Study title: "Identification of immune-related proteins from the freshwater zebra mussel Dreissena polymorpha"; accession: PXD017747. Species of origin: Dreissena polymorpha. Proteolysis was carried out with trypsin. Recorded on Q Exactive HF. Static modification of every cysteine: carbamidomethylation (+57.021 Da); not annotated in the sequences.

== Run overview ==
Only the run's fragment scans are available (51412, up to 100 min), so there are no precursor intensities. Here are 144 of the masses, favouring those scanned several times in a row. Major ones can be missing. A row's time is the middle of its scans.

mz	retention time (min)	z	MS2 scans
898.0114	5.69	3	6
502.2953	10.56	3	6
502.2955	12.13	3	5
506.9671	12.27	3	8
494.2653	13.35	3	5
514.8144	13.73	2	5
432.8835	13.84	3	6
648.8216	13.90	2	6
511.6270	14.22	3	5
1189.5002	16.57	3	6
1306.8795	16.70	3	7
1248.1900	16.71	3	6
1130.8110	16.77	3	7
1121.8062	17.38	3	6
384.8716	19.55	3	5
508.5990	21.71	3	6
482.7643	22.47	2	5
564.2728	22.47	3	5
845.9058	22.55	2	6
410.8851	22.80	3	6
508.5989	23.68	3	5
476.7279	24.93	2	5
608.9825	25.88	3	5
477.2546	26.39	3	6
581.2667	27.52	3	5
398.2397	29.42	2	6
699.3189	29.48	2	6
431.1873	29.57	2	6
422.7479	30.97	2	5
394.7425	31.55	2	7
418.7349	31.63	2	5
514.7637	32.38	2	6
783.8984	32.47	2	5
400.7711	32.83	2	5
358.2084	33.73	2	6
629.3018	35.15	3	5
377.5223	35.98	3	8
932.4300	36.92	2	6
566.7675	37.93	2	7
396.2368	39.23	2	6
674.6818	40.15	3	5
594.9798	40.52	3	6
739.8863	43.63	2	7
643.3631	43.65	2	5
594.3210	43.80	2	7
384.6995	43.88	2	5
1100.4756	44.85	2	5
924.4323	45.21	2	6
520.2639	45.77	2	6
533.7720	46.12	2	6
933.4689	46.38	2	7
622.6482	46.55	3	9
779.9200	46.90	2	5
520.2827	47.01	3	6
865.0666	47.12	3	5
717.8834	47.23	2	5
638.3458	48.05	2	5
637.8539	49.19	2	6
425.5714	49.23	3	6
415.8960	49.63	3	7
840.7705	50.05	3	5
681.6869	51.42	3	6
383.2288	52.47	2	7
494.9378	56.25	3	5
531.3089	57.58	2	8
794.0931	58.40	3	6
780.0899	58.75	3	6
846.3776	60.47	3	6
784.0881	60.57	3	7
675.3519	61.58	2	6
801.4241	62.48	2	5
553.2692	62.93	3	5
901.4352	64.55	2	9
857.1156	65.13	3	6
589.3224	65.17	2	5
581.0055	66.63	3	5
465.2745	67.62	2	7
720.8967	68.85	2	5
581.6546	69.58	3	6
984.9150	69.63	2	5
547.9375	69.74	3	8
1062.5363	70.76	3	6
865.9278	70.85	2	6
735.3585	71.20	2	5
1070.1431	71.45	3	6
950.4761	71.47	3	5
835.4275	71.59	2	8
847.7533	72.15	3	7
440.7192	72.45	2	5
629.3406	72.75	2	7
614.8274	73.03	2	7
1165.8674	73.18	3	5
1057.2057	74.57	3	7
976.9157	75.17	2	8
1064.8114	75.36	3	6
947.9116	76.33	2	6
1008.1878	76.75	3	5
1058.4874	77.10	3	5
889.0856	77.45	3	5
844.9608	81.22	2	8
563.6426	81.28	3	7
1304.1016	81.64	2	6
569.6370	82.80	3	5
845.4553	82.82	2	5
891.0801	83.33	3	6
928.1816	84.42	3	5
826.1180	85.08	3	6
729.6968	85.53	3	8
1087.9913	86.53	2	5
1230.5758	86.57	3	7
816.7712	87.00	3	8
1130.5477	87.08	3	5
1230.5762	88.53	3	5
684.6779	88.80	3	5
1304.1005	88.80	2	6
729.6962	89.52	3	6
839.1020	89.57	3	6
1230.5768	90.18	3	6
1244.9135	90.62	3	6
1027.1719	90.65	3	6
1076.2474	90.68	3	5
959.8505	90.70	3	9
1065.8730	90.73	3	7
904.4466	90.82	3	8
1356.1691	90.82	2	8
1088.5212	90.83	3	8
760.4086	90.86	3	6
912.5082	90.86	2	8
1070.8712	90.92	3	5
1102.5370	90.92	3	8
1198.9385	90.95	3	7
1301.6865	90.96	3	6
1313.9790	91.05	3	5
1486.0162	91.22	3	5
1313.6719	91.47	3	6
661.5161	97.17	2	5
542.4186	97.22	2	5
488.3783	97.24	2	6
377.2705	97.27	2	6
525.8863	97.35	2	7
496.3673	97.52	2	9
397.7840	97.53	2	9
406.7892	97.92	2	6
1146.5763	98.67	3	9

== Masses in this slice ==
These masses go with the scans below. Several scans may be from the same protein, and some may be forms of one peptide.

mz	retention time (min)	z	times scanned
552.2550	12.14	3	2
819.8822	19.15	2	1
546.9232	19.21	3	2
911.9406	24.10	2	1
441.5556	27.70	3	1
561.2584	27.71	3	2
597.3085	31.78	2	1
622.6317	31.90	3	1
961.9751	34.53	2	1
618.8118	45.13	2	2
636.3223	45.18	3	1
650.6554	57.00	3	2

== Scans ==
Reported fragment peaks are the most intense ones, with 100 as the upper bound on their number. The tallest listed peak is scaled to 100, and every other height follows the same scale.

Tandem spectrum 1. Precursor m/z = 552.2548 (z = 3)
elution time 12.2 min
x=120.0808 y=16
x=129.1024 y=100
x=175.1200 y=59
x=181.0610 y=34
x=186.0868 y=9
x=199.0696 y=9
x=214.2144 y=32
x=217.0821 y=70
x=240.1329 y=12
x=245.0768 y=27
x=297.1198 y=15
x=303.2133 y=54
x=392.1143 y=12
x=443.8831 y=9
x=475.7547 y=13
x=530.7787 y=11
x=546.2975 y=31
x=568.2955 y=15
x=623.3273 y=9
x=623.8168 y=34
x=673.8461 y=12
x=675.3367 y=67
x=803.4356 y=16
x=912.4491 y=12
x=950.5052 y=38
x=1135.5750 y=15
Likeliest peptide: DEM[Oxidation]QGQFKENEKR
Conf.: secure
Protein: Myosin motor domain-containing protein (DPMN_026642, A0A9D4RDQ0)
Marked peaks: 217.0821 (a2); 675.3367 (y5); 175.1200 (y1); 303.2133 (y2); 950.5052 (y7); 623.8168 (y10-NH3++); 546.2975 (y4); 245.0768 (b2); 803.4356 (y6); 120.0808 (imm F); 568.2955 (y9++); 1135.5750 (y9); 475.7547 (y7++); 392.1143 (b3); 530.7787 (y8-H2O++); 186.0868 (internal-QG); 623.3273 (y10-H2O++)

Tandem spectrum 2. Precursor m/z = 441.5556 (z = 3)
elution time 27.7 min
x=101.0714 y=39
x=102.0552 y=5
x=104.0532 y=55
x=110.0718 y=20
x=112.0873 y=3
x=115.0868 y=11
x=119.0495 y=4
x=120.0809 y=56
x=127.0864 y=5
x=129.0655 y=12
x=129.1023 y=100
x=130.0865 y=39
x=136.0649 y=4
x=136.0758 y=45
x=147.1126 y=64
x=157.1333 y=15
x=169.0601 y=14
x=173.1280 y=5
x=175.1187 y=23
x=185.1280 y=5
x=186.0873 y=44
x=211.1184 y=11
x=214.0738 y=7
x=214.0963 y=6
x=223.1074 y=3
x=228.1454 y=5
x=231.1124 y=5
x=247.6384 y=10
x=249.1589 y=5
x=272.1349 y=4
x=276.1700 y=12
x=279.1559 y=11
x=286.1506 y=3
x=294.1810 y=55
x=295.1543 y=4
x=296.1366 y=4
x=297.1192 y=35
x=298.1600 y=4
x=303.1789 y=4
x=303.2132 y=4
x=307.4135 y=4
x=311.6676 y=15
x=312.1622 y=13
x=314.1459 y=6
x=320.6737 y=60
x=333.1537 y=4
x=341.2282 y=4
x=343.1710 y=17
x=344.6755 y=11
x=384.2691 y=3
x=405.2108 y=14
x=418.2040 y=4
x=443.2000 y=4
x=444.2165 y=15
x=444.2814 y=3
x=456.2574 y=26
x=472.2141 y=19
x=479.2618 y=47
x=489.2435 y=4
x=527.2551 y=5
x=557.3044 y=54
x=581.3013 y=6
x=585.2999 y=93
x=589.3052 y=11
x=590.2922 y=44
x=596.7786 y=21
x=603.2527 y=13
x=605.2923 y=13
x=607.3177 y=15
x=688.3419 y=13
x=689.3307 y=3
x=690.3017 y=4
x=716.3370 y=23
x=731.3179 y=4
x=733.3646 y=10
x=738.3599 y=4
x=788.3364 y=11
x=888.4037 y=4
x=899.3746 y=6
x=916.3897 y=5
Likeliest peptide: LARDEMQGQFK
Conf.: secure
Protein: Myosin motor domain-containing protein (DPMN_026642, A0A9D4RDQ0)
Marked peaks: 129.1023 (y1-H2O); 585.2999 (b5); 147.1126 (y1); 120.0809 (imm F); 294.1810 (y2); 104.0532 (imm M); 557.3044 (a5); 479.2618 (y4); 186.0873 (internal-QG); 590.2922 (y5-NH3); 101.0714 (imm Q); 130.0865 (y1-NH3); 456.2574 (b4); 716.3370 (b6); 596.7786 (y10-NH3++); 472.2141 (internal-ARDE); 343.1710 (internal-ARD); 607.3177 (y5); 157.1333 (a2); 405.2108 (y3-NH3); 688.3419 (a6); 605.2923 (y10++); 276.1700 (y2-H2O); 314.1459 (internal-QGQ); 228.1454 (internal-AR); 185.1280 (b2); 102.0552 (imm E); 341.2282 (b3); 333.1537 (internal-GQF); 272.1349 (internal-RD); 738.3599 (y6); 112.0873 (imm R-NH3)

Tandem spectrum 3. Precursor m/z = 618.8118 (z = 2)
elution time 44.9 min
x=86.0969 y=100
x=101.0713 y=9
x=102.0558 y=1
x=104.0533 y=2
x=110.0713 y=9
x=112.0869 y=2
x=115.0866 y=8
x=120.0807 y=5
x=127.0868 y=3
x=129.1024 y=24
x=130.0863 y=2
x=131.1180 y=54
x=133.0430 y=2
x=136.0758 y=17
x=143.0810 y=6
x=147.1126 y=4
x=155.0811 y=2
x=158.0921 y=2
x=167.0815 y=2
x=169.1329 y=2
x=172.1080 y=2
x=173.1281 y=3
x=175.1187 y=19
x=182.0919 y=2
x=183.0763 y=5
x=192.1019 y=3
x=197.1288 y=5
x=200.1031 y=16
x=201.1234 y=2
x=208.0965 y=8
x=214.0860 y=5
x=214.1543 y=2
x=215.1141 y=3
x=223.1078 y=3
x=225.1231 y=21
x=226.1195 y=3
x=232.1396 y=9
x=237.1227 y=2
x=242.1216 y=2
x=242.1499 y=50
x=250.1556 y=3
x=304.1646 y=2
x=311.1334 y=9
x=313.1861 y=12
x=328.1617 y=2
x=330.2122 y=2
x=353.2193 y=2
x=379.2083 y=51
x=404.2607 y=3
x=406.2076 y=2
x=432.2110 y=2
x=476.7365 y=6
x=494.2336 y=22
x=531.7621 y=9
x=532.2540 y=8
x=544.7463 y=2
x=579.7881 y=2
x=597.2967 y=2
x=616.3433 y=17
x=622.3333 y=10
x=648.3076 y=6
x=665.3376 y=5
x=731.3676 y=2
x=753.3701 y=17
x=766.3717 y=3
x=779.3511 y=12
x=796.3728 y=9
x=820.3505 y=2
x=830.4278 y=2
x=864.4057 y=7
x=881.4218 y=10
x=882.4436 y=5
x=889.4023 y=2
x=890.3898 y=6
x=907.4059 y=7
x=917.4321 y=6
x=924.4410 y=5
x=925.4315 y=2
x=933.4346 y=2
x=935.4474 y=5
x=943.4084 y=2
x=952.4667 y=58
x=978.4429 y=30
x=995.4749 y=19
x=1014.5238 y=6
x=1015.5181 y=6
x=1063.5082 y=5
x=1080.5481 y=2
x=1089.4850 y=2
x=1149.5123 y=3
Likeliest peptide: LQAQMK[Carbamyl]DFGR
Conf.: probable
Protein: Myosin motor domain-containing protein (DPMN_026642, A0A9D4RDQ0)
Marked peaks: 86.0969 (imm L/I); 379.2083 (y3); 242.1499 (b2); 978.4429 (y8-NH3); 494.2336 (y4); 225.1231 (b2-NH3); 175.1187 (y1); 995.4749 (y8); 200.1031 (internal-QA); 779.3511 (y6-NH3); 313.1861 (b3); 232.1396 (y2); 531.7621 (b9++); 101.0713 (imm Q); 796.3728 (y6); 907.4059 (y7-NH3); 648.3076 (y5-NH3); 120.0807 (imm F); 665.3376 (y5); 924.4410 (y7); 215.1141 (y2-NH3); 104.0533 (imm M); 112.0869 (imm R-NH3); 172.1080 (internal-QA-CO); 158.0921 (y1-NH3); 214.1543 (a2); 328.1617 (internal-QAQ)

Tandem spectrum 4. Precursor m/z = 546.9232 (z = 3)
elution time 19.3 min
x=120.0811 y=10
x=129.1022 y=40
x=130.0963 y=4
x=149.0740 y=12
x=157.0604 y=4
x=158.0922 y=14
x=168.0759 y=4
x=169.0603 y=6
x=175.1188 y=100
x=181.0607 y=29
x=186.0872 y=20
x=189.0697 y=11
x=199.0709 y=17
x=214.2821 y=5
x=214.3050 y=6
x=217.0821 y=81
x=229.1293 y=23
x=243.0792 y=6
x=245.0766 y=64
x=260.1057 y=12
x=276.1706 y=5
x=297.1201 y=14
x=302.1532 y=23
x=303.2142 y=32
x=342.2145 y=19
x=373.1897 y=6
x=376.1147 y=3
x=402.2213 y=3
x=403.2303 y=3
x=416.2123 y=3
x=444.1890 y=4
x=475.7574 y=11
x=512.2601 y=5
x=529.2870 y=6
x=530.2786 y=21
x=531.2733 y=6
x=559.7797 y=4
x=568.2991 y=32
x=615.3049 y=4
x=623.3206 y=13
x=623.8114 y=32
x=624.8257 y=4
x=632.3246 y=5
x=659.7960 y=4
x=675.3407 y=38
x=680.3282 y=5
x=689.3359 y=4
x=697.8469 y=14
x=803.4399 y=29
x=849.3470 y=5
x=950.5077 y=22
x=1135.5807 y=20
Compared with scan 1, the neutral mass is about 15.99 Da lighter. Shared peaks include scan 1's y1, y2, y5, y6, y7, y7++, y9 and y9++. Shifted by that mass: that scan's b3 to 376.1147.
Likeliest peptide: DEMQGQFKENEKR
Conf.: secure
Protein: Myosin motor domain-containing protein (DPMN_026642, A0A9D4RDQ0)
Marked peaks: 175.1188 (y1); 217.0821 (a2); 245.0766 (b2); 675.3407 (y5); 568.2991 (y9++); 623.8114 (y10-NH3++); 303.2142 (y2); 803.4399 (y6); 950.5077 (y7); 186.0872 (internal-QG); 1135.5807 (y9); 697.8469 (y11++); 158.0922 (y1-NH3); 623.3206 (y10-H2O++); 260.1057 (internal-MQ); 475.7574 (y7++); 120.0811 (imm F); 531.2733 (y8-NH3++); 632.3246 (y10++); 276.1706 (internal-FK); 689.3359 (y11-NH3++); 559.7797 (y9-NH3++); 402.2213 (y6++); 376.1147 (b3)

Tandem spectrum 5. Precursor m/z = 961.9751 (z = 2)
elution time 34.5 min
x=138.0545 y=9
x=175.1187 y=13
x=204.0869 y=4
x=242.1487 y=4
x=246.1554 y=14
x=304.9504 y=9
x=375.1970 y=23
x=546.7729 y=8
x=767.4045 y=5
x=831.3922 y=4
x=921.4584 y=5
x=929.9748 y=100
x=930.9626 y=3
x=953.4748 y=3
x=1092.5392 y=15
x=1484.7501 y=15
Likeliest peptide: LQAQM[Oxidation]KDFGRELDEAR
Conf.: probable
Protein: Myosin motor domain-containing protein (DPMN_026642, A0A9D4RDQ0)
Marked peaks: 929.9748 (precursor-CH4SO++); 375.1970 (y3); 1484.7501 (b13-CH4SO); 1092.5392 (y9); 246.1554 (y2); 175.1187 (y1); 546.7729 (y9++); 767.4045 (b7-CH4SO); 831.3922 (b7); 242.1487 (b2)

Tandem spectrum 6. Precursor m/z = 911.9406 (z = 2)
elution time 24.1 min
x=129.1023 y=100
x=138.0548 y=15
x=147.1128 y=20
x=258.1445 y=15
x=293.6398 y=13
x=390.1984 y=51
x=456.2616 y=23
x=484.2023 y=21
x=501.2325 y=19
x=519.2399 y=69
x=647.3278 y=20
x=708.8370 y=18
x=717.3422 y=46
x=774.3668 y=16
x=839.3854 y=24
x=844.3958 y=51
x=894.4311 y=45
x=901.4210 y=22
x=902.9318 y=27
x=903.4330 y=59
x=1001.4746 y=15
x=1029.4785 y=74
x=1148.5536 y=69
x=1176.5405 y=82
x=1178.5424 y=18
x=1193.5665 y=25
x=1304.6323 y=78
Likeliest peptide: LARDEMQGQFKENEK
Conf.: secure
Protein: Myosin motor domain-containing protein (DPMN_026642, A0A9D4RDQ0)
Marked peaks: 129.1023 (y1-H2O); 1176.5405 (b10); 1304.6323 (b11); 1029.4785 (b9); 519.2399 (y4); 1148.5536 (a10); 903.4330 (precursor-NH3++); 390.1984 (y3); 844.3958 (b7); 717.3422 (b12++); 902.9318 (precursor-H2O++); 456.2616 (b4); 901.4210 (b8); 647.3278 (y5); 147.1128 (y1); 501.2325 (y4-H2O); 708.8370 (b12-NH3++); 774.3668 (b13++); 258.1445 (y2-H2O)

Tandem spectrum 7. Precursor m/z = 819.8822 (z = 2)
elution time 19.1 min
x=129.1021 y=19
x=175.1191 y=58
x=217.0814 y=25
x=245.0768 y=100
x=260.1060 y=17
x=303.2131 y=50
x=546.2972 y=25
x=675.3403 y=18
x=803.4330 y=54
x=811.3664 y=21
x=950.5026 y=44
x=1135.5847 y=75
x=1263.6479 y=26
Same neutral mass as scan 4, at another charge and at about the same time. Recurring here: scan 4's b2, y1, y2, y5, y6, y7 and y9.
Likeliest peptide: DEMQGQFKENEKR
Conf.: secure
Protein: Myosin motor domain-containing protein (DPMN_026642, A0A9D4RDQ0)
Marked peaks: 245.0768 (b2); 1135.5847 (y9); 175.1191 (y1); 803.4330 (y6); 303.2131 (y2); 950.5026 (y7); 1263.6479 (y10); 546.2972 (y4); 217.0814 (a2); 811.3664 (precursor-NH3++); 675.3403 (y5); 260.1060 (internal-MQ)

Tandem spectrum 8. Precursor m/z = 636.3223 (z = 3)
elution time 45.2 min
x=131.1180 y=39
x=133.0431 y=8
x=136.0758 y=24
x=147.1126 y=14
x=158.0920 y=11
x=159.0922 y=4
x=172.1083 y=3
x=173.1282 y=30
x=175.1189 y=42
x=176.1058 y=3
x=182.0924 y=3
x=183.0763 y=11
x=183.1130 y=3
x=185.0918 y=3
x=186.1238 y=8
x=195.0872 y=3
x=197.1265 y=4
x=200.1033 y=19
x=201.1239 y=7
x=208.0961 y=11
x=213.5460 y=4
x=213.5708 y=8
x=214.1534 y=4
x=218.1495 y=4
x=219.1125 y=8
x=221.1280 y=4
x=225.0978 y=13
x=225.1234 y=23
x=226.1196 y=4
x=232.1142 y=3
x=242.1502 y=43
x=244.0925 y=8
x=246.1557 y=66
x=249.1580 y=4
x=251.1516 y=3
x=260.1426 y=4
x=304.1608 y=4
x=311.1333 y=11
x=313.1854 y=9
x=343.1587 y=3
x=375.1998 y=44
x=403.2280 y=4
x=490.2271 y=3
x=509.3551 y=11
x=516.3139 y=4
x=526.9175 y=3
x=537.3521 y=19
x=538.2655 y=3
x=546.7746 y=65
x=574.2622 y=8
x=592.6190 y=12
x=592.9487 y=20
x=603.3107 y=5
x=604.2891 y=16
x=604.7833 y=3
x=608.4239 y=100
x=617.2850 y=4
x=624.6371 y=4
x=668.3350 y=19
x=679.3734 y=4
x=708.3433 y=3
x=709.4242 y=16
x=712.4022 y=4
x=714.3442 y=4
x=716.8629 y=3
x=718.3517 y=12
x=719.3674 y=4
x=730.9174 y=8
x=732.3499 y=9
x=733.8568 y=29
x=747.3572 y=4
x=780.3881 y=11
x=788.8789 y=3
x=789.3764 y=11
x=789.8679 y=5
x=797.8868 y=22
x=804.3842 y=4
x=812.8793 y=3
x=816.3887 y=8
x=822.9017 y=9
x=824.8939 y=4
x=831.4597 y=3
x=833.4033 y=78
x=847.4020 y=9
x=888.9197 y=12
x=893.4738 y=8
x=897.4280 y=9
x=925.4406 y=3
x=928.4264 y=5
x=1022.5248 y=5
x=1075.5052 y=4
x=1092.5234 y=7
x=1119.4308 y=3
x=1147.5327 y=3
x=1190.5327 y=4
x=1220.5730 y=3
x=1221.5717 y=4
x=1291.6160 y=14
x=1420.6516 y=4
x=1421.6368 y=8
Relative to scan 5, the neutral mass is about 15.99 Da lighter. The peaks in common include that scan's b2, y1, y2, y3 and y9++.
Likeliest peptide: LQAQMKDFGRELDEAR
Conf.: secure
Protein: Myosin motor domain-containing protein (DPMN_026642, A0A9D4RDQ0)
Marked peaks: 833.4033 (y14++); 246.1557 (y2); 546.7746 (y9++); 375.1998 (y3); 242.1502 (b2); 175.1189 (y1); 733.8568 (y12++); 225.1234 (b2-NH3); 797.8868 (y13++); 668.3350 (y11++); 200.1033 (internal-QA); 604.2891 (y10++); 888.9197 (y15-NH3++); 158.0920 (y1-NH3); 789.3764 (y13-NH3++); 313.1854 (b3); 732.3499 (y6); 897.4280 (y15++); 603.3107 (y5); 1190.5327 (y10-NH3); 1075.5052 (y9-NH3); 214.1534 (a2); 824.8939 (y14-NH3++); 714.3442 (y6-H2O); 260.1426 (internal-MK); 538.2655 (y9-NH3++); 788.8789 (y13-H2O++); 172.1083 (internal-QA-CO); 490.2271 (y4)

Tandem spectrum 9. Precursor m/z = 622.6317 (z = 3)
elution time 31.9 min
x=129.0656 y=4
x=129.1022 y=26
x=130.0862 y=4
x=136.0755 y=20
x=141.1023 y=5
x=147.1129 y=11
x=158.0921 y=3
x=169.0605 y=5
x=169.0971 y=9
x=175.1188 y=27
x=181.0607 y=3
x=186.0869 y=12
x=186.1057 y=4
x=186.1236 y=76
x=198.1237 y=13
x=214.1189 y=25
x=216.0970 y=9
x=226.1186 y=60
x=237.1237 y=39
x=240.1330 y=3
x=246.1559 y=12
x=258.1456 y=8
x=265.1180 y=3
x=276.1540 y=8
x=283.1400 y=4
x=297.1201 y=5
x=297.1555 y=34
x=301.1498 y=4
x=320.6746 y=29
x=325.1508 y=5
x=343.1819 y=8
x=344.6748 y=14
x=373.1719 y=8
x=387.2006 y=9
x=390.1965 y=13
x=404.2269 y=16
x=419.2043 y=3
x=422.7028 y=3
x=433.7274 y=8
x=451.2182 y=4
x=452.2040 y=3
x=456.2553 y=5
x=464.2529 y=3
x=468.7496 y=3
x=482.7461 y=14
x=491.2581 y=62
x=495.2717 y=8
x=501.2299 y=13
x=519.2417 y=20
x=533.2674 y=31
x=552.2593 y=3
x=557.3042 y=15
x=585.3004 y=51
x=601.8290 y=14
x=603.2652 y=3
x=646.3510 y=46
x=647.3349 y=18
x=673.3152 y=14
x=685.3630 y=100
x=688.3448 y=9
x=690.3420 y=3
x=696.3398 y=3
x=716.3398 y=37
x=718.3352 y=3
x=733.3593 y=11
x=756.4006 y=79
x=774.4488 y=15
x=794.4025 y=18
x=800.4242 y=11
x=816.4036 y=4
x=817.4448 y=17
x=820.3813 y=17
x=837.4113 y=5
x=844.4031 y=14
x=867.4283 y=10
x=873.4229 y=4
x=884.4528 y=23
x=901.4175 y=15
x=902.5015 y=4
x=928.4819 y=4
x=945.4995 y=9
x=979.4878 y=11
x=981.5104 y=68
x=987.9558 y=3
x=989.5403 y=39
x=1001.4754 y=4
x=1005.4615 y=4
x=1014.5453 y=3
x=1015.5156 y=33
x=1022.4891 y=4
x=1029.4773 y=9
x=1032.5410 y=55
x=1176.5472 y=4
Relative to scan 6, the neutral mass is about 43.01 Da heavier. Recurring here: that scan's b4, b7, b8, b9, b10, y1, y3 and y4. Shifted by that mass: scan 6's y5 to 690.3420.
Likeliest peptide: LARDEMQGQFK[Carbamyl]ENEK
Conf.: probable
Protein: Myosin motor domain-containing protein (DPMN_026642, A0A9D4RDQ0)
Marked peaks: 585.3004 (b5); 716.3398 (b6); 129.1022 (y1-H2O); 519.2417 (y4); 820.3813 (y6-NH3); 901.4175 (b8); 557.3042 (a5); 844.4031 (b7); 673.3152 (y5-NH3); 390.1965 (y3); 501.2299 (y4-H2O); 147.1129 (y1); 1029.4773 (b9); 688.3448 (a6); 258.1456 (y2-H2O); 373.1719 (y3-NH3); 276.1540 (y2); 456.2553 (b4); 837.4113 (y6); 130.0862 (y1-NH3); 816.4036 (a7); 1022.4891 (y8); 1005.4615 (y8-NH3); 1176.5472 (b10); 873.4229 (a8); 451.2182 (b8++); 690.3420 (y5); 419.2043 (y6++); 422.7028 (b7++)

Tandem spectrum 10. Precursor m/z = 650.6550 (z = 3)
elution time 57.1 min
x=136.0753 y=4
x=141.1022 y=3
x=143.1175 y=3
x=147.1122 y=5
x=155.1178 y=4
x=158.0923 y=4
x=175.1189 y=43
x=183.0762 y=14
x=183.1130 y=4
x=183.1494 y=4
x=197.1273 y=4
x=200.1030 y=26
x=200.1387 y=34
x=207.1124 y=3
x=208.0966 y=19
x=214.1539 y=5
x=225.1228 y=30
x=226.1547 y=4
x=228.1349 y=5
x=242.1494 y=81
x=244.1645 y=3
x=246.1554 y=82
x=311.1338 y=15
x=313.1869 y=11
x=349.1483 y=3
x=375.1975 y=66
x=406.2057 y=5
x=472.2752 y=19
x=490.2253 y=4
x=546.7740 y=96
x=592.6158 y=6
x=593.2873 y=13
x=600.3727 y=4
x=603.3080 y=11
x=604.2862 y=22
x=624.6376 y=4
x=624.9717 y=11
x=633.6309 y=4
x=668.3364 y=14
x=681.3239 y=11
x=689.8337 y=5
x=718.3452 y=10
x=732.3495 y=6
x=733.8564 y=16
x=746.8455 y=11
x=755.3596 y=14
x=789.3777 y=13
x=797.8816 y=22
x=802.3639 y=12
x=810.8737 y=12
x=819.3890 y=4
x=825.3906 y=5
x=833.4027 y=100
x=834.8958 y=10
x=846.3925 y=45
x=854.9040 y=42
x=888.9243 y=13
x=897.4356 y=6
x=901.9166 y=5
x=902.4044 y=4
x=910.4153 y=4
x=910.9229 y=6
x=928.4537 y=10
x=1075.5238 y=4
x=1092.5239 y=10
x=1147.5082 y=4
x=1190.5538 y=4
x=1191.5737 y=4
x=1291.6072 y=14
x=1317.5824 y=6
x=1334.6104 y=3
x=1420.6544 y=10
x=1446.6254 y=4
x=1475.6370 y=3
Compared with scan 8, the neutral mass is about 43.00 Da heavier. Shared peaks include scan 8's y1, y2, y3, y4, y5, y6, y9++ and y10++. Moved by the same mass, divided by the ion's charge: scan 8's y11++ to 689.8337, y12++ to 755.3596, y13++ to 819.3890, y14++ to 854.9040.
Likeliest peptide: LQAQMK[Carbamyl]DFGRELDEAR
Conf.: probable
Protein: Myosin motor domain-containing protein (DPMN_026642, A0A9D4RDQ0)
Marked peaks: 546.7740 (y9++); 246.1554 (y2); 242.1494 (b2); 375.1975 (y3); 846.3925 (y14-NH3++); 175.1189 (y1); 854.9040 (y14++); 225.1228 (b2-NH3); 200.1030 (internal-QA); 604.2862 (y10++); 755.3596 (y12++); 810.8737 (y13-NH3++); 313.1869 (b3); 603.3080 (y5); 681.3239 (y11-NH3++); 746.8455 (y12-NH3++); 928.4537 (y8-NH3); 732.3495 (y6); 910.9229 (y15-NH3++ 13C); 689.8337 (y11++); 214.1539 (a2); 490.2253 (y4); 158.0923 (y1-NH3); 1075.5238 (y9-NH3); 819.3890 (y13++); 910.4153 (y15-NH3++)

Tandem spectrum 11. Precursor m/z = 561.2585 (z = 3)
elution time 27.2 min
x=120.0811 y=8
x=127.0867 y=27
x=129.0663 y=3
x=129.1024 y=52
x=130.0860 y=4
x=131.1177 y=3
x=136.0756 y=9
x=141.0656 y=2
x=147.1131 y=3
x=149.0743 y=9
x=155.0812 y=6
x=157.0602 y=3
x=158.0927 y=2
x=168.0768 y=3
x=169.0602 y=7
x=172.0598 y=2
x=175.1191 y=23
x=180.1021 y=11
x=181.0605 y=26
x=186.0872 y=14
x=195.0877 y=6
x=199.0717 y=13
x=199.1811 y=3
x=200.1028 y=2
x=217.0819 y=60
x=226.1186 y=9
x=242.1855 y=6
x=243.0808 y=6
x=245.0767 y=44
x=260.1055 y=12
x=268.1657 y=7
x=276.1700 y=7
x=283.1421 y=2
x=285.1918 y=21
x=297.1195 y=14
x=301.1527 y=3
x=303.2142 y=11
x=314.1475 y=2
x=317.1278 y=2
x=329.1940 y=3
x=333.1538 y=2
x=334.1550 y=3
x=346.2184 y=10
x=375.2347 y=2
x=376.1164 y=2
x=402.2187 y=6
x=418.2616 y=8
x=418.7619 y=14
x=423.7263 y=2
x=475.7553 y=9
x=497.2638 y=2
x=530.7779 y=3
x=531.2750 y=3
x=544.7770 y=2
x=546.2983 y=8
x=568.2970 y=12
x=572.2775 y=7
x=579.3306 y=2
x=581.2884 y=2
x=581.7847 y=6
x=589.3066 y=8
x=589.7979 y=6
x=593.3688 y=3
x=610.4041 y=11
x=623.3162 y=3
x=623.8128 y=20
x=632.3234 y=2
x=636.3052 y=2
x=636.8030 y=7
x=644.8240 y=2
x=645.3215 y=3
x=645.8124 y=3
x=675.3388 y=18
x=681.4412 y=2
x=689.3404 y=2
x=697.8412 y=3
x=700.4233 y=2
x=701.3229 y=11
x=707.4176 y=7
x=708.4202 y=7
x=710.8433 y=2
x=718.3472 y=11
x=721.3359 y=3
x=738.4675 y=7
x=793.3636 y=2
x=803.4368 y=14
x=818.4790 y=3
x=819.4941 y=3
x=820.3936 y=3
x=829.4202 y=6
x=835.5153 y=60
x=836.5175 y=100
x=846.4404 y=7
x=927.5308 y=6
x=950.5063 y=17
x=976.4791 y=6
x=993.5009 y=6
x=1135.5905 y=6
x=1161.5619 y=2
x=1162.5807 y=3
Compared with scan 7, this peptide measures about 43.00 Da heavier. Shared peaks include that scan's b2 and y1. Shifted by that mass: that scan's y2 to 346.2184, y4 to 589.3066, y5 to 718.3472, y6 to 846.4404, y7 to 993.5009.
Likeliest peptide: DEMQGQFKENEK[Carbamyl]R
Conf.: probable
Protein: Myosin motor domain-containing protein (DPMN_026642, A0A9D4RDQ0)
Marked peaks: 217.0819 (a2); 245.0767 (b2); 175.1191 (y1); 701.3229 (y5-NH3); 718.3472 (y5); 346.2184 (y2); 120.0811 (imm F); 589.3066 (y4); 846.4404 (y6); 572.2775 (y4-NH3); 976.4791 (y7-NH3); 993.5009 (y7); 829.4202 (y6-NH3); 589.7979 (y9++); 329.1940 (y2-NH3); 645.3215 (y10-NH3++); 497.2638 (y7++); 1161.5619 (y9-NH3); 158.0927 (y1-NH3); 314.1475 (internal-QGQ); 317.1278 (internal-MQG); 644.8240 (y10-H2O++); 423.7263 (y6++); 376.1164 (b3); 710.8433 (y11-NH3++); 581.2884 (y9-NH3++); 333.1538 (internal-GQF)

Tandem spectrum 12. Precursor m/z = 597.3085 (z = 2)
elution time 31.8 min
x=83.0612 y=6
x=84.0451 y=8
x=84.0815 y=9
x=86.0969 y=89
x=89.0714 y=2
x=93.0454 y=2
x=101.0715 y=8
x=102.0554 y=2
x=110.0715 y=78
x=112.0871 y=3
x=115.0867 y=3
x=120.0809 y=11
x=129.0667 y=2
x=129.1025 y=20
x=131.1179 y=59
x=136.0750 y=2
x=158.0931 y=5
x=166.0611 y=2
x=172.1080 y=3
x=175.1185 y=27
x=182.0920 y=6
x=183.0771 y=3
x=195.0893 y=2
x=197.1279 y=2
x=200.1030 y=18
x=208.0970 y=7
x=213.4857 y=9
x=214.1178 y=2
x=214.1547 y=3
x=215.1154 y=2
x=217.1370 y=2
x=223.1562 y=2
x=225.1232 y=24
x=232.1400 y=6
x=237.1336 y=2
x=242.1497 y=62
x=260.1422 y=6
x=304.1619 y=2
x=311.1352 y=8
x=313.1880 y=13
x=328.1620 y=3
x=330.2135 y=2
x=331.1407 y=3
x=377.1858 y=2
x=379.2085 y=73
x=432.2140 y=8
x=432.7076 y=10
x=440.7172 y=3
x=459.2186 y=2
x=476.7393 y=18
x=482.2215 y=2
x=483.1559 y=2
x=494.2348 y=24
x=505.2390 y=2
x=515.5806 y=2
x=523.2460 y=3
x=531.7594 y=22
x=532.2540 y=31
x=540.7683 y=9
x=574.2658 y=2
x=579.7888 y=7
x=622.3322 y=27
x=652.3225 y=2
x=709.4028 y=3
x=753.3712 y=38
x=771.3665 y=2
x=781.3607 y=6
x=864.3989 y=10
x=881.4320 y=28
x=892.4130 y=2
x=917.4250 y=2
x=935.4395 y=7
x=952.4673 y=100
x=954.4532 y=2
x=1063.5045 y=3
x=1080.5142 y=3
Relative to scan 3, the neutral mass is about 43.01 Da lighter. Shared peaks include scan 3's b2, b3, y1, y2, y3 and y4. Shifted by that mass: scan 3's y5 to 622.3322, y6 to 753.3712, y7 to 881.4320, y8 to 952.4673.
Likeliest peptide: LQAQMKDFGR
Conf.: secure
Protein: Myosin motor domain-containing protein (DPMN_026642, A0A9D4RDQ0)
Marked peaks: 952.4673 (y8); 86.0969 (imm L/I); 379.2085 (y3); 242.1497 (b2); 753.3712 (y6); 532.2540 (y9-NH3++); 881.4320 (y7); 175.1185 (y1); 622.3322 (y5); 494.2348 (y4); 225.1232 (b2-NH3); 531.7594 (y9-H2O++); 200.1030 (internal-QA); 476.7393 (y8++); 313.1880 (b3); 120.0809 (imm F); 432.7076 (y7-NH3++); 864.3989 (y7-NH3); 84.0815 (imm K-NH3); 540.7683 (y9++); 101.0715 (imm Q); 432.2140 (y7-H2O++); 84.0451 (imm Q-NH3); 935.4395 (y8-NH3); 260.1422 (internal-MK); 232.1400 (y2); 158.0931 (y1-NH3); 214.1547 (a2); 328.1620 (internal-QAQ); 172.1080 (internal-QA-CO); 331.1407 (internal-AQM); 1063.5045 (y9-NH3); 112.0871 (imm R-NH3); 1080.5142 (y9); 215.1154 (y2-NH3); 377.1858 (y6++)

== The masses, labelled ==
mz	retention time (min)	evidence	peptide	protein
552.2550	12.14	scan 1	DEM[Oxidation]QGQFKENEKR	Myosin motor domain-containing protein (A0A9D4RDQ0)
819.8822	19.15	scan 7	DEMQGQFKENEKR	Myosin motor domain-containing protein (A0A9D4RDQ0)
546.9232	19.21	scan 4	DEMQGQFKENEKR	Myosin motor domain-containing protein (A0A9D4RDQ0)
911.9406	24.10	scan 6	LARDEMQGQFKENEK	Myosin motor domain-containing protein (A0A9D4RDQ0)
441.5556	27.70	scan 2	LARDEMQGQFK	Myosin motor domain-containing protein (A0A9D4RDQ0)
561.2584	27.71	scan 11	DEMQGQFKENEK[Carbamyl]R	Myosin motor domain-containing protein (A0A9D4RDQ0)
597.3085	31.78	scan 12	LQAQMKDFGR	Myosin motor domain-containing protein (A0A9D4RDQ0)
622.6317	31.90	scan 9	LARDEMQGQFK[Carbamyl]ENEK	Myosin motor domain-containing protein (A0A9D4RDQ0)
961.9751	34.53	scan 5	LQAQM[Oxidation]KDFGRELDEAR	Myosin motor domain-containing protein (A0A9D4RDQ0)
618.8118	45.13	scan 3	LQAQMK[Carbamyl]DFGR	Myosin motor domain-containing protein (A0A9D4RDQ0)
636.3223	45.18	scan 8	LQAQMKDFGRELDEAR	Myosin motor domain-containing protein (A0A9D4RDQ0)
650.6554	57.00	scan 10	LQAQMK[Carbamyl]DFGRELDEAR	Myosin motor domain-containing protein (A0A9D4RDQ0)

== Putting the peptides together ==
- Scans 1, 2, 3, 4, 5, 6, 7, 8, 9, 10, 11 and 12: 5 peptides of Myosin motor domain-containing protein (DPMN_026642, A0A9D4RDQ0). These scans cover residues 1543-1574 of its 1856 residues.